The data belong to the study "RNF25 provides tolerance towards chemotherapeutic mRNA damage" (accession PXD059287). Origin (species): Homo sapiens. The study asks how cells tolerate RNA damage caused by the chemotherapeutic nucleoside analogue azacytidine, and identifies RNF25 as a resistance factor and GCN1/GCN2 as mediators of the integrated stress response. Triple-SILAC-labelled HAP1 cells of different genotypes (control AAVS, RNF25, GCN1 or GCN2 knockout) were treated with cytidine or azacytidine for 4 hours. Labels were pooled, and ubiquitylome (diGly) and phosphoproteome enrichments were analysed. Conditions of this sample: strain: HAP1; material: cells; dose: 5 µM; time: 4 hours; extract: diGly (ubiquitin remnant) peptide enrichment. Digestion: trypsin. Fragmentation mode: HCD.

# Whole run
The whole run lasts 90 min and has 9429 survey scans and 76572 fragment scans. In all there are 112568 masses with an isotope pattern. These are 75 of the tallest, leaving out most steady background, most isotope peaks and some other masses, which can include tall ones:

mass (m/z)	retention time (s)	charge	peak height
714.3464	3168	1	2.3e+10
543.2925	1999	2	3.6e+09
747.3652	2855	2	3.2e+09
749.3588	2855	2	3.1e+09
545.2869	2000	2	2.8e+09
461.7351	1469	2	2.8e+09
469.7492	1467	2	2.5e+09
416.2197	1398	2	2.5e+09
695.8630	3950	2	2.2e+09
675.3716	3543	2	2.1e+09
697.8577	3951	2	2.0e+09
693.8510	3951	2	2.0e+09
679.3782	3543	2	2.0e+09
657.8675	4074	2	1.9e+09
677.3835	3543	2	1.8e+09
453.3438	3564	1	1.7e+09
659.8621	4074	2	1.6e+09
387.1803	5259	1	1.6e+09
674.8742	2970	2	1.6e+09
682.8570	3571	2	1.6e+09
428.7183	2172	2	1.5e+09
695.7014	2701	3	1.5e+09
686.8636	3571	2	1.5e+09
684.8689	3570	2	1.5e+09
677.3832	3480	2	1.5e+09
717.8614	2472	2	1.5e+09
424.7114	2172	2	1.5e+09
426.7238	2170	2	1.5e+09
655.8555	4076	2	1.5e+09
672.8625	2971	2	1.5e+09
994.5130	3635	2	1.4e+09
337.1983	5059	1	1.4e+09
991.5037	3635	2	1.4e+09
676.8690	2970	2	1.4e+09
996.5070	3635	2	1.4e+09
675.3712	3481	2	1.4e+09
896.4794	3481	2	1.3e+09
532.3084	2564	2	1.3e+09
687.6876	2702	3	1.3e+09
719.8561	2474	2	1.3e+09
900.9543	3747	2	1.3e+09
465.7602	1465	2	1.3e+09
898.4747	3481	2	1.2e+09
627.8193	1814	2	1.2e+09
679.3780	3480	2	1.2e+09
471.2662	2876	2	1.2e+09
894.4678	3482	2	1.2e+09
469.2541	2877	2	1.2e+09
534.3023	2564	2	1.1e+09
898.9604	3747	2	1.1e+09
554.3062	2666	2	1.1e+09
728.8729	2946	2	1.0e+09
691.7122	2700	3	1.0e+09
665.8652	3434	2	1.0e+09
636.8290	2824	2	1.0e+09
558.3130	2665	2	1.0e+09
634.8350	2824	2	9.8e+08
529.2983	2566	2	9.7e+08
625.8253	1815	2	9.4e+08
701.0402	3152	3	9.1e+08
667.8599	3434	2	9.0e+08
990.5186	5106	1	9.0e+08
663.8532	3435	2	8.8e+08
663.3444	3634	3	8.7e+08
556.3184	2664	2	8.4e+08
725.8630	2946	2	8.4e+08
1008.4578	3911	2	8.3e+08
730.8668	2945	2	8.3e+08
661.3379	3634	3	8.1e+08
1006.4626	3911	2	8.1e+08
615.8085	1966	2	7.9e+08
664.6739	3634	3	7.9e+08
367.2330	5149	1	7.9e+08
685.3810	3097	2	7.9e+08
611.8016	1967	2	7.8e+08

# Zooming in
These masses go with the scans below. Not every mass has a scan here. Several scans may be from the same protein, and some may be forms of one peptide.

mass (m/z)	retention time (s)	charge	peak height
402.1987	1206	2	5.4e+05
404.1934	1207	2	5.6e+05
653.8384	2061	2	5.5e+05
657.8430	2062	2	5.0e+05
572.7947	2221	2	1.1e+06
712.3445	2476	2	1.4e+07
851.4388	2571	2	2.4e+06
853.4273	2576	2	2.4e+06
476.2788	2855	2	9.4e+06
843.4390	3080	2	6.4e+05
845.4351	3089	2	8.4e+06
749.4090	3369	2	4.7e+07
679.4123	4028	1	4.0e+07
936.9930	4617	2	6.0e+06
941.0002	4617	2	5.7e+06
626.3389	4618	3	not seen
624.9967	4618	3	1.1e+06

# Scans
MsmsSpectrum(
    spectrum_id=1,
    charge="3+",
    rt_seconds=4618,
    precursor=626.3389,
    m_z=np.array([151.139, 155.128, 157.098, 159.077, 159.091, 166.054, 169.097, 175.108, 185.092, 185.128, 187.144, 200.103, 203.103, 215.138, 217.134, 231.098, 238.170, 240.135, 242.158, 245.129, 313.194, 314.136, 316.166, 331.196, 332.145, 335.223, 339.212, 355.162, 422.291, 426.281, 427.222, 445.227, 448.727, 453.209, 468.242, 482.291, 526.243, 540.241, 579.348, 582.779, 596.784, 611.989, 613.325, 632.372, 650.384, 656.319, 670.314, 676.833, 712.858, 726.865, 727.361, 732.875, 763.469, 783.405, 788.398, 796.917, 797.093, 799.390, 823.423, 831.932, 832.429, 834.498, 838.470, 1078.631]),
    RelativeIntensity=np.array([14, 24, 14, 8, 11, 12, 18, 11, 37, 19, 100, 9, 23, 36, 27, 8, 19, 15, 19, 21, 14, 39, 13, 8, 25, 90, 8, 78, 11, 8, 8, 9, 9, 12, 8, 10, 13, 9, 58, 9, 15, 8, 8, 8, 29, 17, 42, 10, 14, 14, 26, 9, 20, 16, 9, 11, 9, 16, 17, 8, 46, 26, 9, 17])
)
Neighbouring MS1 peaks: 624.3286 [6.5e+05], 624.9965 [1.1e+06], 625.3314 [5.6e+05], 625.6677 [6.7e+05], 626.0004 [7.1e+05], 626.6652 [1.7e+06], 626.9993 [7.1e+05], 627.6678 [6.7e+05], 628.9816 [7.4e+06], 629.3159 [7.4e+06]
Candidate: TTELPAADPFALAPFPSK(+4.03)
Confidence: firm, 99%
Protein: Uncharacterized protein FLJ45252 (Q6ZSR9)
Assigned peaks: 151.139 y1, 175.108 a2, 185.092 b2-H2O, 203.103 b2, 238.170 y2, 240.135 internal PAA, 314.136 b3-H2O, 316.166 internal PFA, 332.145 b3, 335.223 y3, 355.162 internal PAAD, 427.222 b4-H2O, 445.227 b4, 482.291 y4, 579.348 y5, 613.325 b6, 632.372 y6-H2O, 650.384 y6, 763.469 y7, 799.390 b8, 834.498 y8, 1078.631 y10

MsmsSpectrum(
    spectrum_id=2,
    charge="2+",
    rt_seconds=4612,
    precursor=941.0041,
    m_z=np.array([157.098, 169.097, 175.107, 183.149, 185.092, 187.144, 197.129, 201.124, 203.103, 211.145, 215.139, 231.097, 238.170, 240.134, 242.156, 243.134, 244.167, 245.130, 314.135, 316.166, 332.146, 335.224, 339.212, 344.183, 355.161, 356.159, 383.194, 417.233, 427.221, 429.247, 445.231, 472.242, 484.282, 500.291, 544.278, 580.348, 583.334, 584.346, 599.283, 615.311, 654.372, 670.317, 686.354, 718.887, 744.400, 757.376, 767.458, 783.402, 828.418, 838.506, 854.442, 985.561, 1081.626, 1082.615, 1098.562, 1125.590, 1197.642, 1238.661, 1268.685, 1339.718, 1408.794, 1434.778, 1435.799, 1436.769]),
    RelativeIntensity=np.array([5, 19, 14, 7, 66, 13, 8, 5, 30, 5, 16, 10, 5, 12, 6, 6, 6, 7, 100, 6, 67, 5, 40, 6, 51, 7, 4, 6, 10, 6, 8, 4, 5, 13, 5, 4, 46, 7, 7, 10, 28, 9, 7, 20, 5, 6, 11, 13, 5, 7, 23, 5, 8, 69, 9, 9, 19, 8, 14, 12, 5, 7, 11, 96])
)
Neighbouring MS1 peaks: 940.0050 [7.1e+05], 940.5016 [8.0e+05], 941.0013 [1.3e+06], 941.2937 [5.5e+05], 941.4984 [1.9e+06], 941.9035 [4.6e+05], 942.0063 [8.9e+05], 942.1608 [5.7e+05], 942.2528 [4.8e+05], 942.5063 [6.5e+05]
Against scan 1, this peptide measures about 4.00 Da heavier. Shared peaks include scan 1's b2, b3 and b4. Shifted by that mass: scan 1's y5 to 583.334, y6 to 654.372, y7 to 767.458, y10 to 1082.615.
Candidate: TTELPAADPFALAPFPSK(+8.01)
Confidence: firm, 99%
Protein: Uncharacterized protein FLJ45252 (Q6ZSR9)
Assigned peaks: 169.097 internal PA, 175.107 a2, 183.149 internal LP-CO, 185.092 b2-H2O, 203.103 b2, 211.145 internal LP, 215.139 internal EL-CO, 231.097 internal TE, 240.134 internal PAA, 243.134 internal EL, 245.130 internal PF, 314.135 b3-H2O, 316.166 internal PFA, 332.146 b3, 339.212 y3, 344.183 internal TEL, 355.161 internal PAAD, 417.233 a4, 427.221 b4-H2O, 429.247 internal PFAL, 445.231 b4, 484.282 y9-H2O++, 500.291 internal PFALA, 583.334 y5, 599.283 internal PAADPF, 654.372 y6, 718.887 y14++, 767.458 y7, 985.561 y9, 1082.615 y10, 1197.642 y11, 1268.685 y12, 1339.718 y13, 1436.769 y14

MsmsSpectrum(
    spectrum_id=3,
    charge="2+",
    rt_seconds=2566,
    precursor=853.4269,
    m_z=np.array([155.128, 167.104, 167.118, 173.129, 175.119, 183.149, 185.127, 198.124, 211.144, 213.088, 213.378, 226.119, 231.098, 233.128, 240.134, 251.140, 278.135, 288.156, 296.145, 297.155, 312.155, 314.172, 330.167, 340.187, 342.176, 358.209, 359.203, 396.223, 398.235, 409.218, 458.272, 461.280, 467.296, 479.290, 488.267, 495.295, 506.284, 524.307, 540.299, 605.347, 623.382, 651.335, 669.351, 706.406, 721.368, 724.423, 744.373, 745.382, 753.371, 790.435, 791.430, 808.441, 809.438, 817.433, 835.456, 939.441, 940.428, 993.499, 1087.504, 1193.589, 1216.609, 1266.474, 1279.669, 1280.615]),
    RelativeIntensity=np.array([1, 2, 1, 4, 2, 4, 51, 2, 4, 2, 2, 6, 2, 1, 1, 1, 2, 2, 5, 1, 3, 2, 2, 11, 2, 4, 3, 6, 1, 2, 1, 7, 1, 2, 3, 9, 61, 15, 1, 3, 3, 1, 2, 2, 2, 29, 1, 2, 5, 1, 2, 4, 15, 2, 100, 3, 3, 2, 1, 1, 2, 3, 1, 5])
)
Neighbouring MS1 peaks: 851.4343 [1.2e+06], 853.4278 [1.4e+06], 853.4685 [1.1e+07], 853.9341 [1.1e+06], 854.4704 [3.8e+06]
Candidate: TVPQSSLTM(+15.99)GQLYEK(+8.01)
Confidence: speculative, 25%
Protein: Gamma-aminobutyric acid receptor-associated protein-like 2 (GABARAPL2, P60520), if the peptide is right
Assigned peaks: 155.128 y1, 173.129 a2, 721.368 y13-CH4SO++, 744.373 y13-H2O++, 753.371 y13++, 993.499 y8, 1193.589 y10, 1280.615 y11

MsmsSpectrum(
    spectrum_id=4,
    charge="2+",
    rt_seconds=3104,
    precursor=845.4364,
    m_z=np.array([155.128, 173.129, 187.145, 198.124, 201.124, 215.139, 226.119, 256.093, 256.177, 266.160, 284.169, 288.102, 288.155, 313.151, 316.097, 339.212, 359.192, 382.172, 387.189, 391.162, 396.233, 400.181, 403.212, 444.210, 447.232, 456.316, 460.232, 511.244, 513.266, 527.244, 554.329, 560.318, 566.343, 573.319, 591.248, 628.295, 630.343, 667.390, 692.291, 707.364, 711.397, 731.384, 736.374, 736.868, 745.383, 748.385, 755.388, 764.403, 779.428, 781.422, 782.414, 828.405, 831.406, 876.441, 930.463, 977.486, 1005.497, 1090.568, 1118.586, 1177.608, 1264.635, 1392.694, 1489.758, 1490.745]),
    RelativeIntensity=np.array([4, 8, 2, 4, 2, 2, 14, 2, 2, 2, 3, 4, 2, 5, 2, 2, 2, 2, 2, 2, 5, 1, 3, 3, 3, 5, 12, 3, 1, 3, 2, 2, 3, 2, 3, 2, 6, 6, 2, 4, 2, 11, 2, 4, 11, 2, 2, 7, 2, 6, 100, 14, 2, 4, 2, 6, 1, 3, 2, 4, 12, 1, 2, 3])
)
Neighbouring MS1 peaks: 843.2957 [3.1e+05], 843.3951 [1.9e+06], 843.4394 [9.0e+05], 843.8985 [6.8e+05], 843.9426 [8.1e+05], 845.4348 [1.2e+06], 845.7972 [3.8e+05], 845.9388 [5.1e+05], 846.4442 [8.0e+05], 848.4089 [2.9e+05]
Candidate: TVPQSSLTMGQLYEK(+8.01)
Confidence: firm, 99%
Protein: Gamma-aminobutyric acid receptor-associated protein-like 2 (GABARAPL2, P60520)
Assigned peaks: 155.128 y1, 173.129 a2, 201.124 b2, 266.160 y2-H2O, 284.169 y2, 288.155 internal SSL, 313.151 internal PQS, 400.181 internal PQSS, 447.232 y3, 513.266 b5, 560.318 y4, 736.374 y13-H2O++, 736.868 y13-NH3++, 876.441 y7, 977.486 y8, 1090.568 y9, 1177.608 y10, 1264.635 y11, 1392.694 y12, 1489.758 y13

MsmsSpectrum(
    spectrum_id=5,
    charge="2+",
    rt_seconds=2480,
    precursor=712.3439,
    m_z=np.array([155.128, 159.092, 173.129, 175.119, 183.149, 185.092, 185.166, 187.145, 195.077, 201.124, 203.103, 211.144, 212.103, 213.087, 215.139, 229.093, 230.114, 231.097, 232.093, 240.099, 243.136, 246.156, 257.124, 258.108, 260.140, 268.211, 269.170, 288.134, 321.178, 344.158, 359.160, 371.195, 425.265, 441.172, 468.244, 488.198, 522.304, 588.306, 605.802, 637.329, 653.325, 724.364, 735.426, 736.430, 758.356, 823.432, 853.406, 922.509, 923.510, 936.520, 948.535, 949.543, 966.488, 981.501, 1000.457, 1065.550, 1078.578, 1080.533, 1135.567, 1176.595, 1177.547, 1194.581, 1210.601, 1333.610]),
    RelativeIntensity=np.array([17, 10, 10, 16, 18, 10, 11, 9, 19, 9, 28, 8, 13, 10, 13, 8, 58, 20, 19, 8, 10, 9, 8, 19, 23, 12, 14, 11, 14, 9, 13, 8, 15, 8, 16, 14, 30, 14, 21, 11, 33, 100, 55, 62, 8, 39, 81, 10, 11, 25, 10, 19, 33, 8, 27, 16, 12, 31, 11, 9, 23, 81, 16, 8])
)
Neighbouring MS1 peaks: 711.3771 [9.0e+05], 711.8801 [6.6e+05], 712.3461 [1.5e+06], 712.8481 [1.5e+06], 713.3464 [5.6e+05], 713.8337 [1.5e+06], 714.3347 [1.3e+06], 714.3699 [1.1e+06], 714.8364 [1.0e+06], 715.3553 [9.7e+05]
Candidate: TQNNLESDYLAR
Confidence: firm, 99%
Protein: Uncharacterized protein FLJ45252 (Q6ZSR9)
Assigned peaks: 175.119 y1, 212.103 b2-H2O, 213.087 b2-NH3, 230.114 b2, 246.156 y2, 344.158 b3, 441.172 b4-NH3, 522.304 y4, 637.329 y5, 724.364 y6, 853.406 y7, 966.488 y8, 1080.533 y9, 1177.547 y10-NH3, 1194.581 y10

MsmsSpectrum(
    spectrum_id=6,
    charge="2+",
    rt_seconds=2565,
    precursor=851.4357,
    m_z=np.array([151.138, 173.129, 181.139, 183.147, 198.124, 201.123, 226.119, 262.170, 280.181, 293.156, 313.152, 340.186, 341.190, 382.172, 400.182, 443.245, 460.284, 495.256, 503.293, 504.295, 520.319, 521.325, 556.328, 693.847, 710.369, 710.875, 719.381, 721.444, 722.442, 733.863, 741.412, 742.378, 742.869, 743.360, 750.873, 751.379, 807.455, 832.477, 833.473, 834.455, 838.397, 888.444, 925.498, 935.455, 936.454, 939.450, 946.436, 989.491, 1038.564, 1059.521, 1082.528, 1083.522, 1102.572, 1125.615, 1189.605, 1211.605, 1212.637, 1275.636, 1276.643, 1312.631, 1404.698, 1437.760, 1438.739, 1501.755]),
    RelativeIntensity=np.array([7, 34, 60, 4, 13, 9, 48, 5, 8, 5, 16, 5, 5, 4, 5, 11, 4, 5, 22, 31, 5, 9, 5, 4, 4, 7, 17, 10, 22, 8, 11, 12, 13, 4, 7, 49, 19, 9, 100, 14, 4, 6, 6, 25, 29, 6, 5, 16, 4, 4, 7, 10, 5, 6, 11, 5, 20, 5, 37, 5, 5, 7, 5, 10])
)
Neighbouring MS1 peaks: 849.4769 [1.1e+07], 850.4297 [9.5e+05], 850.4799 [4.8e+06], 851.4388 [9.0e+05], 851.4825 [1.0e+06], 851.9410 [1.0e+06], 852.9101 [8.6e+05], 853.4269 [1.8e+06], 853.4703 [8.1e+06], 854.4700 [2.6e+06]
Against scan 4, the neutral mass is about 12.00 Da heavier. Shared peaks include scan 4's b2. Shifted by that mass: that scan's y7 to 888.444, y8 to 989.491, y9 to 1102.572, y10 to 1189.605, y11 to 1276.643.
Candidate: TVPQSSLTM(+15.99)GQLYEK(+4.03)
Confidence: firm, 99%
Protein: Gamma-aminobutyric acid receptor-associated protein-like 2 (GABARAPL2, P60520)
Assigned peaks: 151.138 y1, 173.129 a2, 201.123 b2, 262.170 y2-H2O, 280.181 y2, 313.152 internal PQS, 400.182 internal PQSS, 443.245 y3, 495.256 y8++, 556.328 y4, 693.847 y12-H2O++, 719.381 y13-CH4SO++, 741.412 y6, 742.378 y13-H2O++, 742.869 y13-NH3++, 751.379 y13++, 888.444 y7, 925.498 y8-CH4SO, 989.491 y8, 1102.572 y9, 1125.615 y10-CH4SO, 1189.605 y10, 1212.637 y11-CH4SO, 1276.643 y11, 1404.698 y12, 1437.760 y13-CH4SO, 1501.755 y13

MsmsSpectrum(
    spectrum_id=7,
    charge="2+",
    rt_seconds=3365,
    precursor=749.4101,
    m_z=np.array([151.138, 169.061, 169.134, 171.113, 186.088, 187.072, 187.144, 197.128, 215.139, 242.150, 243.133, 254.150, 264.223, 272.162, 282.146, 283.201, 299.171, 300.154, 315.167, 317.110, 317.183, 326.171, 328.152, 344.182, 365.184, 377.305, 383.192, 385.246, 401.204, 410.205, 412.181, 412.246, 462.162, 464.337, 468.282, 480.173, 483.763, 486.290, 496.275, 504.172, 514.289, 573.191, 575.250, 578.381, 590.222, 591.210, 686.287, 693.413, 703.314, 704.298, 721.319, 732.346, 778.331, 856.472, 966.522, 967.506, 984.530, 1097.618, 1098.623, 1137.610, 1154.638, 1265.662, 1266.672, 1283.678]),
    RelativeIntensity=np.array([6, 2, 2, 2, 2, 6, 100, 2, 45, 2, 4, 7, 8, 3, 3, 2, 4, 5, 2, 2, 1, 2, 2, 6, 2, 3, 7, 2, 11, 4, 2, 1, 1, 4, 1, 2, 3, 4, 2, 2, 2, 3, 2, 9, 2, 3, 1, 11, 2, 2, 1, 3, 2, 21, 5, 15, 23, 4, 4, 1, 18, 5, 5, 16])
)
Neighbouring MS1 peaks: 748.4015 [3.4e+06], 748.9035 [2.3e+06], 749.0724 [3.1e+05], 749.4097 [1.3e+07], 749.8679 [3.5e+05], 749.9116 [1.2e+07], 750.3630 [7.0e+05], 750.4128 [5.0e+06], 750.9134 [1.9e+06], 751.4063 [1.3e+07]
Candidate: TLEGIQYDNSILK(+4.03)
Confidence: firm, 99%
Protein: Isoform 4 of Inhibitor of nuclear factor kappa-B kinase-interacting protein (IKBIP, Q70UQ0-4)
Assigned peaks: 151.138 y1, 169.061 internal EG-H2O, 171.113 internal GI, 187.072 internal EG, 187.144 a2, 197.128 b2-H2O, 215.139 b2, 242.150 internal IQ, 243.133 internal LE, 264.223 y2, 282.146 internal LEG-H2O, 299.171 internal GIQ, 300.154 internal LEG, 315.167 internal NSI, 317.110 internal DNS, 326.171 b3-H2O, 344.182 b3, 377.305 y3, 383.192 b4-H2O, 401.204 b4, 464.337 y4, 480.173 internal YDNS, 483.763 y8-H2O++, 486.290 a5, 496.275 b5-H2O, 514.289 b5, 578.381 y5, 693.413 y6, 856.472 y7, 966.522 y8-H2O, 967.506 y8-NH3, 984.530 y8, 1097.618 y9, 1098.623 y9 13C, 1137.610 y10-NH3, 1154.638 y10, 1265.662 y11-H2O, 1266.672 y11-H2O 13C, 1283.678 y11

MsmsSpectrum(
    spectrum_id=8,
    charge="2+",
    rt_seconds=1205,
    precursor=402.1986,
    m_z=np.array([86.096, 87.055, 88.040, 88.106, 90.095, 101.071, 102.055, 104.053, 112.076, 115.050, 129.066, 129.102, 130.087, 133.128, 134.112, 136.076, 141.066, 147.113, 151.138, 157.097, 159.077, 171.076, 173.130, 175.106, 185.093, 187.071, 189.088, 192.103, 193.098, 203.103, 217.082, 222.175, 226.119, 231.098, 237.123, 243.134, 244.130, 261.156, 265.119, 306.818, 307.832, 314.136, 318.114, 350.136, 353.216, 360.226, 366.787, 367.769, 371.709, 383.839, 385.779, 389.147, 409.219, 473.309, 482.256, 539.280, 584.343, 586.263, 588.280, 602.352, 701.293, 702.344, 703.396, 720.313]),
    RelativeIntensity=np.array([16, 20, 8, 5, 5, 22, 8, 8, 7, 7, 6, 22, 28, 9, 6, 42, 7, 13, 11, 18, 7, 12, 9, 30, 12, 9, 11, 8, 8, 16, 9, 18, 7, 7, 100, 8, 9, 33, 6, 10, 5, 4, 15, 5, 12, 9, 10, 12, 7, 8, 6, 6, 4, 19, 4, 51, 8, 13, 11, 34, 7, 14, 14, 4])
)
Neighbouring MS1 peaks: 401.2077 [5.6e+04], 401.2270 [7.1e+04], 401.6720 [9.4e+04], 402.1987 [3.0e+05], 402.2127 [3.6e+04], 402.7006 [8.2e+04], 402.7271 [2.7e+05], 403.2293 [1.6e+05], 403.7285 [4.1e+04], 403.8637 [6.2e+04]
Candidate: TYGEMAK(+4.03)
Confidence: firm, 99%
Protein: 2-phosphoxylose phosphatase 1 (PXYLP1, Q8TE99)
Assigned peaks: 102.055 imm E, 104.053 imm M, 133.128 y1-H2O, 134.112 y1-NH3, 136.076 imm Y, 151.138 y1, 222.175 y2, 237.123 a2, 265.119 b2, 318.114 internal GEM, 350.136 internal YGE, 353.216 y3, 389.147 internal GEMA, 482.256 y4, 539.280 y5, 702.344 y6

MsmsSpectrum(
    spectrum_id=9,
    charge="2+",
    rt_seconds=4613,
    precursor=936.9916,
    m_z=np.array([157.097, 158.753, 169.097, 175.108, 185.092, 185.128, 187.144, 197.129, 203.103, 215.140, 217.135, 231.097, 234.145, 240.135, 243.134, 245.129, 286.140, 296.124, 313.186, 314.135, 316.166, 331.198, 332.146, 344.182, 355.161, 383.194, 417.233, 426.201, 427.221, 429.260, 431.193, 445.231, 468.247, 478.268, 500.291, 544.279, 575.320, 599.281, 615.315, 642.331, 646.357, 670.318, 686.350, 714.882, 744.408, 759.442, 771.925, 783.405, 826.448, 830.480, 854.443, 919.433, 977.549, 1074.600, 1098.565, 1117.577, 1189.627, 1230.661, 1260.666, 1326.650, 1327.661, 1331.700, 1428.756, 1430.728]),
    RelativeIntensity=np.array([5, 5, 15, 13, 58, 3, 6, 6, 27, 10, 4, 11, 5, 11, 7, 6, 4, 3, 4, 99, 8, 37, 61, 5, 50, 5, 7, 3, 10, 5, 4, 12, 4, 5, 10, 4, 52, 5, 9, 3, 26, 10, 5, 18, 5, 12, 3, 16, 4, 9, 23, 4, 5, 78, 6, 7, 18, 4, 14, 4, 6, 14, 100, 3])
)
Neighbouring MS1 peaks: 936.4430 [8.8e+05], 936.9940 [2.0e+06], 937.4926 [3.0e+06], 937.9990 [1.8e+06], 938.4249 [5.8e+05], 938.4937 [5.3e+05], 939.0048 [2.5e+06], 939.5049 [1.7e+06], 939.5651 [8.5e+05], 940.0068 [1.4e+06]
Compared with scan 1, this peptide measures about 4.03 Da lighter. Recurring here: scan 1's b2, b3 and b4. Moved by the same mass: scan 1's y2 to 234.145, y3 to 331.198, y4 to 478.268, y5 to 575.320, y6 to 646.357.
Candidate: TTELPAADPFALAPFPSK
Confidence: firm, 99%
Protein: Uncharacterized protein FLJ45252 (Q6ZSR9)
Assigned peaks: 169.097 internal PA, 175.108 a2, 185.092 b2-H2O, 185.128 internal AL, 203.103 b2, 215.140 internal EL-CO, 217.135 internal PF-CO, 231.097 internal TE, 234.145 y2, 240.135 internal PAA, 243.134 internal EL, 245.129 internal PF, 313.186 y3-H2O, 314.135 b3-H2O, 316.166 internal PFA, 331.198 y3, 332.146 b3, 344.182 internal TEL, 355.161 internal PAAD, 417.233 a4, 427.221 b4-H2O, 431.193 internal ADPF, 445.231 b4, 478.268 y4, 500.291 internal PFALA, 575.320 y5, 599.281 internal PAADPF, 646.357 y6, 714.882 y14++, 759.442 y7, 830.480 y8, 977.549 y9, 1074.600 y10, 1189.627 y11, 1260.666 y12, 1331.700 y13, 1428.756 y14

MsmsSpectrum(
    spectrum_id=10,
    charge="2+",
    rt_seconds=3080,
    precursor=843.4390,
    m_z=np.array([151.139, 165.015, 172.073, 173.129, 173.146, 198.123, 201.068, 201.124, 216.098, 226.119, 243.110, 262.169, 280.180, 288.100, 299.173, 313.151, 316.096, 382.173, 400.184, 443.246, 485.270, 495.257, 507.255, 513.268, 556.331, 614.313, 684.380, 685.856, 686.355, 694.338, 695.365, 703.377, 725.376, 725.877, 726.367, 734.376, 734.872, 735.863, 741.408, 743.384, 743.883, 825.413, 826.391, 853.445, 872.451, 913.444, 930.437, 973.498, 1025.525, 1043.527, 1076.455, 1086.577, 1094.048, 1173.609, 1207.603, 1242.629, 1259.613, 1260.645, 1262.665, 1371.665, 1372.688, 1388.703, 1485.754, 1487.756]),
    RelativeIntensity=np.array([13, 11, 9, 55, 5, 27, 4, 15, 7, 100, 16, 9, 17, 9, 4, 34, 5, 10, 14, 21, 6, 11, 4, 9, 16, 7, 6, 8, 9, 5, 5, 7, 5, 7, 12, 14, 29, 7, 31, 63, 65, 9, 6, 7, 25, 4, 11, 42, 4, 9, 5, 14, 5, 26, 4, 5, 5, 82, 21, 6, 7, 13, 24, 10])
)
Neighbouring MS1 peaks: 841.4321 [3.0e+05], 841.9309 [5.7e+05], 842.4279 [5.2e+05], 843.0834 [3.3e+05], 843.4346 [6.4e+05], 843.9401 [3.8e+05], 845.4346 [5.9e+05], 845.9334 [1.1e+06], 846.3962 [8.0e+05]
Relative to scan 6, this peptide measures about 15.99 Da lighter. The peaks in common include scan 6's b2, y1, y2, y3, y4 and y6. Shifted by that mass: scan 6's y7 to 872.451, y8 to 973.498, y9 to 1086.577, y10 to 1173.609, y11 to 1260.645.
Candidate: TVPQSSLTMGQLYEK(+4.03)
Confidence: firm, 99%
Protein: Gamma-aminobutyric acid receptor-associated protein-like 2 (GABARAPL2, P60520)
Assigned peaks: 151.139 y1, 173.129 a2, 198.123 internal PQ-CO, 201.124 b2, 216.098 internal QS, 226.119 internal PQ, 262.169 y2-H2O, 280.180 y2, 299.173 internal GQL, 313.151 internal PQS, 400.184 internal PQSS, 443.246 y3, 485.270 a5, 495.257 b5-H2O, 513.268 b5, 556.331 y4, 614.313 internal PQSSLT, 684.380 y5, 685.856 y12-H2O++, 686.355 y12-H2O++ 13C, 695.365 b7-H2O, 734.376 y13-H2O++, 734.872 y13-NH3++, 741.408 y6, 743.384 y13++, 743.883 y13++ 13C, 872.451 y7, 973.498 y8, 1086.577 y9, 1173.609 y10, 1242.629 y11-H2O, 1260.645 y11, 1371.665 y12-NH3, 1388.703 y12, 1485.754 y13

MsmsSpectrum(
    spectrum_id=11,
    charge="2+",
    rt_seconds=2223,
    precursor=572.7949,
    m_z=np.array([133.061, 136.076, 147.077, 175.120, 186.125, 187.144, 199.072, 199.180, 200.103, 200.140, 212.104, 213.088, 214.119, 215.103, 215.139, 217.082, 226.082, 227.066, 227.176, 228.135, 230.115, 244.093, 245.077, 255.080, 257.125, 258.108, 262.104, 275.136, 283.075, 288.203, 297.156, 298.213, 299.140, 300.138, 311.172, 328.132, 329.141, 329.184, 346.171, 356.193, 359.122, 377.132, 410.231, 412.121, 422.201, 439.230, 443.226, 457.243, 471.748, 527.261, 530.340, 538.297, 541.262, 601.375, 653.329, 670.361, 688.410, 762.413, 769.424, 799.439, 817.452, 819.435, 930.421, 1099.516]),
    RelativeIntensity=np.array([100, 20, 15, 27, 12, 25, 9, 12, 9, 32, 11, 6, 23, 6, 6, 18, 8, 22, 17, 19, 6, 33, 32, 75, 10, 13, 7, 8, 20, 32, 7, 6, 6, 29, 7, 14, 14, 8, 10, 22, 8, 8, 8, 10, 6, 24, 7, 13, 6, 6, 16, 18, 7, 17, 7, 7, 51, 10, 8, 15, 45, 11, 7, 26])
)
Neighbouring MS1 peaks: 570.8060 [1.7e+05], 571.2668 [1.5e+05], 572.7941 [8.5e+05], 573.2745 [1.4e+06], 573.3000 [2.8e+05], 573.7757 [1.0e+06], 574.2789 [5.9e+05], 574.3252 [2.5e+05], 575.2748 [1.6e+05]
Candidate: C[+125.0477]VESAK[+114.0429]IR
Confidence: good, 90%
Protein: Gamma-aminobutyric acid receptor-associated protein-like 2 (GABARAPL2, P60520)
Assigned peaks: 175.120 y1, 288.203 y2, 300.138 a2, 328.132 b2, 530.340 y3, 601.375 y4, 688.410 y5, 799.439 y6-H2O, 817.452 y6
Another precursor seems to contribute: NLQTVNVDEN, charge 2, m/z 573.28; its peaks: 133.061 y1, 228.135 b2, 262.104 y2, 356.193 b3, 377.132 y3, 457.243 b4, 769.424 b7

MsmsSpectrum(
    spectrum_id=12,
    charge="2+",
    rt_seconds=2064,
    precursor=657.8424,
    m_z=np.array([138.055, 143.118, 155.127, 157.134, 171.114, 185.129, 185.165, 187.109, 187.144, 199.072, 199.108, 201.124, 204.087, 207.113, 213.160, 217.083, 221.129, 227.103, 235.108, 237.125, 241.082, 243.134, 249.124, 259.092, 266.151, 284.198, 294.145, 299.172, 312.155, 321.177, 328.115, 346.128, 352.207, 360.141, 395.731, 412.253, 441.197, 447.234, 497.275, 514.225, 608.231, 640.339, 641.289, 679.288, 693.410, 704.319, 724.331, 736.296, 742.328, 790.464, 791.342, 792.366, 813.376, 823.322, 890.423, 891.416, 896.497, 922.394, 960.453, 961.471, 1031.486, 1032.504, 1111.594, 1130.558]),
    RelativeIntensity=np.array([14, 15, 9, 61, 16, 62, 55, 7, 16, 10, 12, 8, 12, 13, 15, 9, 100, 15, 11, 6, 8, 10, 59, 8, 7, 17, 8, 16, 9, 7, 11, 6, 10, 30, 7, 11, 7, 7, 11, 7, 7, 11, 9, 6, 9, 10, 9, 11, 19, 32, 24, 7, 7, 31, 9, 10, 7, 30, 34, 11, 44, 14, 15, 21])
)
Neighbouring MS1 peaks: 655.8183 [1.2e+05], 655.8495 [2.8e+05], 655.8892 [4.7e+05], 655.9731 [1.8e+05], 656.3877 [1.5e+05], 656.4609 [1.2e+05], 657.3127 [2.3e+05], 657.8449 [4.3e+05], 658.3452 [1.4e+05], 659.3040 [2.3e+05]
Candidate: AIVAGDQNVEYK(+8.01)
Confidence: firm, 99%
Protein: Four and a half LIM domains protein 1 (FHL1, Q13642)
Assigned peaks: 155.127 y1, 157.134 a2, 185.129 b2, 284.198 b3, 412.253 b5, 447.234 y3, 960.453 y8, 1031.486 y9, 1130.558 y10

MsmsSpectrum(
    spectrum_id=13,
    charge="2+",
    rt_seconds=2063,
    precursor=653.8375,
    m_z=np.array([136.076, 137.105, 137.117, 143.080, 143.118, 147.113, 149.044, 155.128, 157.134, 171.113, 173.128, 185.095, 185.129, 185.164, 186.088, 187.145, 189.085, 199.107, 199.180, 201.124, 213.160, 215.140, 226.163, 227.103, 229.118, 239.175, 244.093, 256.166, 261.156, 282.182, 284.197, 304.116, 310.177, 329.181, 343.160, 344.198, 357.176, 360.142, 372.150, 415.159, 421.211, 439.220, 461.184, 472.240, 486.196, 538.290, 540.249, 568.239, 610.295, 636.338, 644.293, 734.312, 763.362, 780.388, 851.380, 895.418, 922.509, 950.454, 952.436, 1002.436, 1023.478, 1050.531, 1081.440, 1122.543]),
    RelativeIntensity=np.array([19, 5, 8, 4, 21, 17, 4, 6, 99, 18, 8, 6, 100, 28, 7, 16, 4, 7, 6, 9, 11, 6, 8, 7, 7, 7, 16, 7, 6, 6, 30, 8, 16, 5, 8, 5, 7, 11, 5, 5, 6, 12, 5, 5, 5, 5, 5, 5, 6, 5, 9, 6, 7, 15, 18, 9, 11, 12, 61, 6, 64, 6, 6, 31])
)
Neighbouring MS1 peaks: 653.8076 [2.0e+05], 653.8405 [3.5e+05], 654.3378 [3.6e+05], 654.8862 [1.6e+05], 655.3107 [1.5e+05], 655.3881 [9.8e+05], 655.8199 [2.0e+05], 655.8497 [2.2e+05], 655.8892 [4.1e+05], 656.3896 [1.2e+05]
Against scan 12, this peptide measures about 8.01 Da lighter. The peaks in common include scan 12's b2 and b3. Moved by the same mass: that scan's y1 to 147.113, y3 to 439.220, y8 to 952.436, y9 to 1023.478, y10 to 1122.543.
Candidate: AIVAGDQNVEYK
Confidence: firm, 99%
Protein: Four and a half LIM domains protein 1 (FHL1, Q13642)
Assigned peaks: 136.076 imm Y, 143.118 internal VA-CO, 147.113 y1, 157.134 a2, 171.113 internal VA, 185.129 b2, 185.164 internal IV-CO, 201.124 internal VE-CO, 213.160 internal IV, 229.118 internal VE, 244.093 internal DQ, 284.197 b3, 310.177 y2, 343.160 internal NVE, 372.150 internal AGDQ, 415.159 internal GDQN, 421.211 y3-H2O, 439.220 y3, 538.290 y4, 763.362 y6-NH3, 780.388 y6, 895.418 y7, 952.436 y8, 1023.478 y9, 1122.543 y10

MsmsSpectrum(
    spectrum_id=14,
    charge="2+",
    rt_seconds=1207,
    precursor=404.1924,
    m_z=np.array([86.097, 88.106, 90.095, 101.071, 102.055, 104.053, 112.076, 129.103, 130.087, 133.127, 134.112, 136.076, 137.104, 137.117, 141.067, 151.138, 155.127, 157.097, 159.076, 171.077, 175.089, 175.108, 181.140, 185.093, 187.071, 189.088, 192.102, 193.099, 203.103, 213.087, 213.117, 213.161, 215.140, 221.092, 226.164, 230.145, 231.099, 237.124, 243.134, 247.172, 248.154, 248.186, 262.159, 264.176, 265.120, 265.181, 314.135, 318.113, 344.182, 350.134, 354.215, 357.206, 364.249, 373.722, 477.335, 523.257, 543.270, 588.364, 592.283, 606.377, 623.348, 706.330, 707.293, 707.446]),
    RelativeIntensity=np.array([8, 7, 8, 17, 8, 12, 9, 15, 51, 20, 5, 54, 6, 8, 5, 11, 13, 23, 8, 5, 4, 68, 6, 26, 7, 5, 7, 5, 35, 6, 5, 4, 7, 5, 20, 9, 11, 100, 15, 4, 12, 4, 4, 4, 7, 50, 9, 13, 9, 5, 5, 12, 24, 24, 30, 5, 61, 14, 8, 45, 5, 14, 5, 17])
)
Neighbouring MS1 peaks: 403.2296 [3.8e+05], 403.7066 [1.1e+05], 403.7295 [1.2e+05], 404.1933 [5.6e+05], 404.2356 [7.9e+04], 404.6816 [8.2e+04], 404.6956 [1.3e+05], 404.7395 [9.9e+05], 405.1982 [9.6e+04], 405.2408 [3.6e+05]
Against scan 8, this peptide measures about 3.99 Da heavier. Recurring here: that scan's b2. Moved by the same mass: scan 8's y1 to 155.127, y2 to 226.164, y3 to 357.206, y5 to 543.270, y6 to 706.330.
Candidate: TYGEMAK(+8.01)
Confidence: firm, 99%
Protein: 2-phosphoxylose phosphatase 1 (PXYLP1, Q8TE99)
Assigned peaks: 102.055 imm E, 104.053 imm M, 136.076 imm Y, 137.117 y1-H2O, 155.127 y1, 226.164 y2, 237.124 a2, 265.120 b2, 318.113 internal GEM, 350.134 internal YGE, 357.206 y3, 543.270 y5, 706.330 y6

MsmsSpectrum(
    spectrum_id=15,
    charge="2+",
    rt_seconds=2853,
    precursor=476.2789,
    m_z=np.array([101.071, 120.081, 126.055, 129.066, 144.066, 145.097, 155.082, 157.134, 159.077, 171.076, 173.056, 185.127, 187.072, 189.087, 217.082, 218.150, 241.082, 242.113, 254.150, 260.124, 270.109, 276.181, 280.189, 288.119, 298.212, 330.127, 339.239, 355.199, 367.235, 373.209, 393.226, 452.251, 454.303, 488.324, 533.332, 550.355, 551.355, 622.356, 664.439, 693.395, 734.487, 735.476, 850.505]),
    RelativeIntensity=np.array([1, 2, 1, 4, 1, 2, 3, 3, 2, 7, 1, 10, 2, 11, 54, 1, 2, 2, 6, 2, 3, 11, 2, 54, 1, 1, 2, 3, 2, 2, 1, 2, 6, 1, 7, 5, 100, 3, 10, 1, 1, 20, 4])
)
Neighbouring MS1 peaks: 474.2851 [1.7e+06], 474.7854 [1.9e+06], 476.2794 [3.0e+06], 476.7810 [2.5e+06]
Candidate: TDALPGVLR(+10.01)
Confidence: firm, 99%
Protein: Leucine--tRNA ligase, mitochondrial (LARS2, Q15031)
Assigned peaks: 155.082 internal PG, 159.077 internal DA-CO, 185.127 y1, 187.072 internal DA, 189.087 a2, 217.082 b2, 254.150 internal PGV, 260.124 a3, 270.109 b3-H2O, 276.181 y5++, 288.119 b3, 298.212 y2, 367.235 internal LPGV, 454.303 y4, 551.355 y5, 664.439 y6, 735.476 y7, 850.505 y8

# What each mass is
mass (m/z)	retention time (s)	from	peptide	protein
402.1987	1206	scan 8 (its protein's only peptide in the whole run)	TYGEMAK(+4.03)	PXYLP1 (rests on one peptide)
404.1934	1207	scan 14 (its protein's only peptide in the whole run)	TYGEMAK(+8.01)	PXYLP1 (rests on one peptide)
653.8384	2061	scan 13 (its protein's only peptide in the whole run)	AIVAGDQNVEYK	FHL1 (rests on one peptide)
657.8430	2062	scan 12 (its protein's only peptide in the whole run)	AIVAGDQNVEYK(+8.01)	FHL1 (rests on one peptide)
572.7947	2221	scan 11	C[+125.0477]VESAK[+114.0429]IR	GABARAPL2
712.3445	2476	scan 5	TQNNLESDYLAR	Uncharacterized protein FLJ45252 (Q6ZSR9)
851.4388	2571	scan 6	TVPQSSLTM(+15.99)GQLYEK(+4.03)	GABARAPL2
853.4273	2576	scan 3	TVPQSSLTM(+15.99)GQLYEK(+8.01) (only a guess)	GABARAPL2, if the peptide is right
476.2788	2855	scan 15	TDALPGVLR(+10.01)	LARS2
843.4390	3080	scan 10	TVPQSSLTMGQLYEK(+4.03)	GABARAPL2
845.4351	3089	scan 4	TVPQSSLTMGQLYEK(+8.01)	GABARAPL2
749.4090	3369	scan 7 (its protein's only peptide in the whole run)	TLEGIQYDNSILK(+4.03)	IKBIP (rests on one peptide)
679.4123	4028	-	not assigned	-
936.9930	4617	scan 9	TTELPAADPFALAPFPSK	Uncharacterized protein FLJ45252 (Q6ZSR9)
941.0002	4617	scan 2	TTELPAADPFALAPFPSK(+8.01)	Uncharacterized protein FLJ45252 (Q6ZSR9)
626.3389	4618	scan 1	TTELPAADPFALAPFPSK(+4.03)	Uncharacterized protein FLJ45252 (Q6ZSR9)
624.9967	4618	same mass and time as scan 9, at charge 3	TTELPAADPFALAPFPSK	Uncharacterized protein FLJ45252 (Q6ZSR9)

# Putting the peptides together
- Scans 1, 2, 5 and 9: 2 peptides of Uncharacterized protein FLJ45252 (Q6ZSR9). These scans cover residues 20-31 and 333-350 of its 355 residues.
- Scans 4, 6, 10 and 11: 2 peptides of Gamma-aminobutyric acid receptor-associated protein-like 2 (GABARAPL2, P60520). These scans cover residues 15-22 and 83-97 of its 117 residues. Scan 3 may belong here too.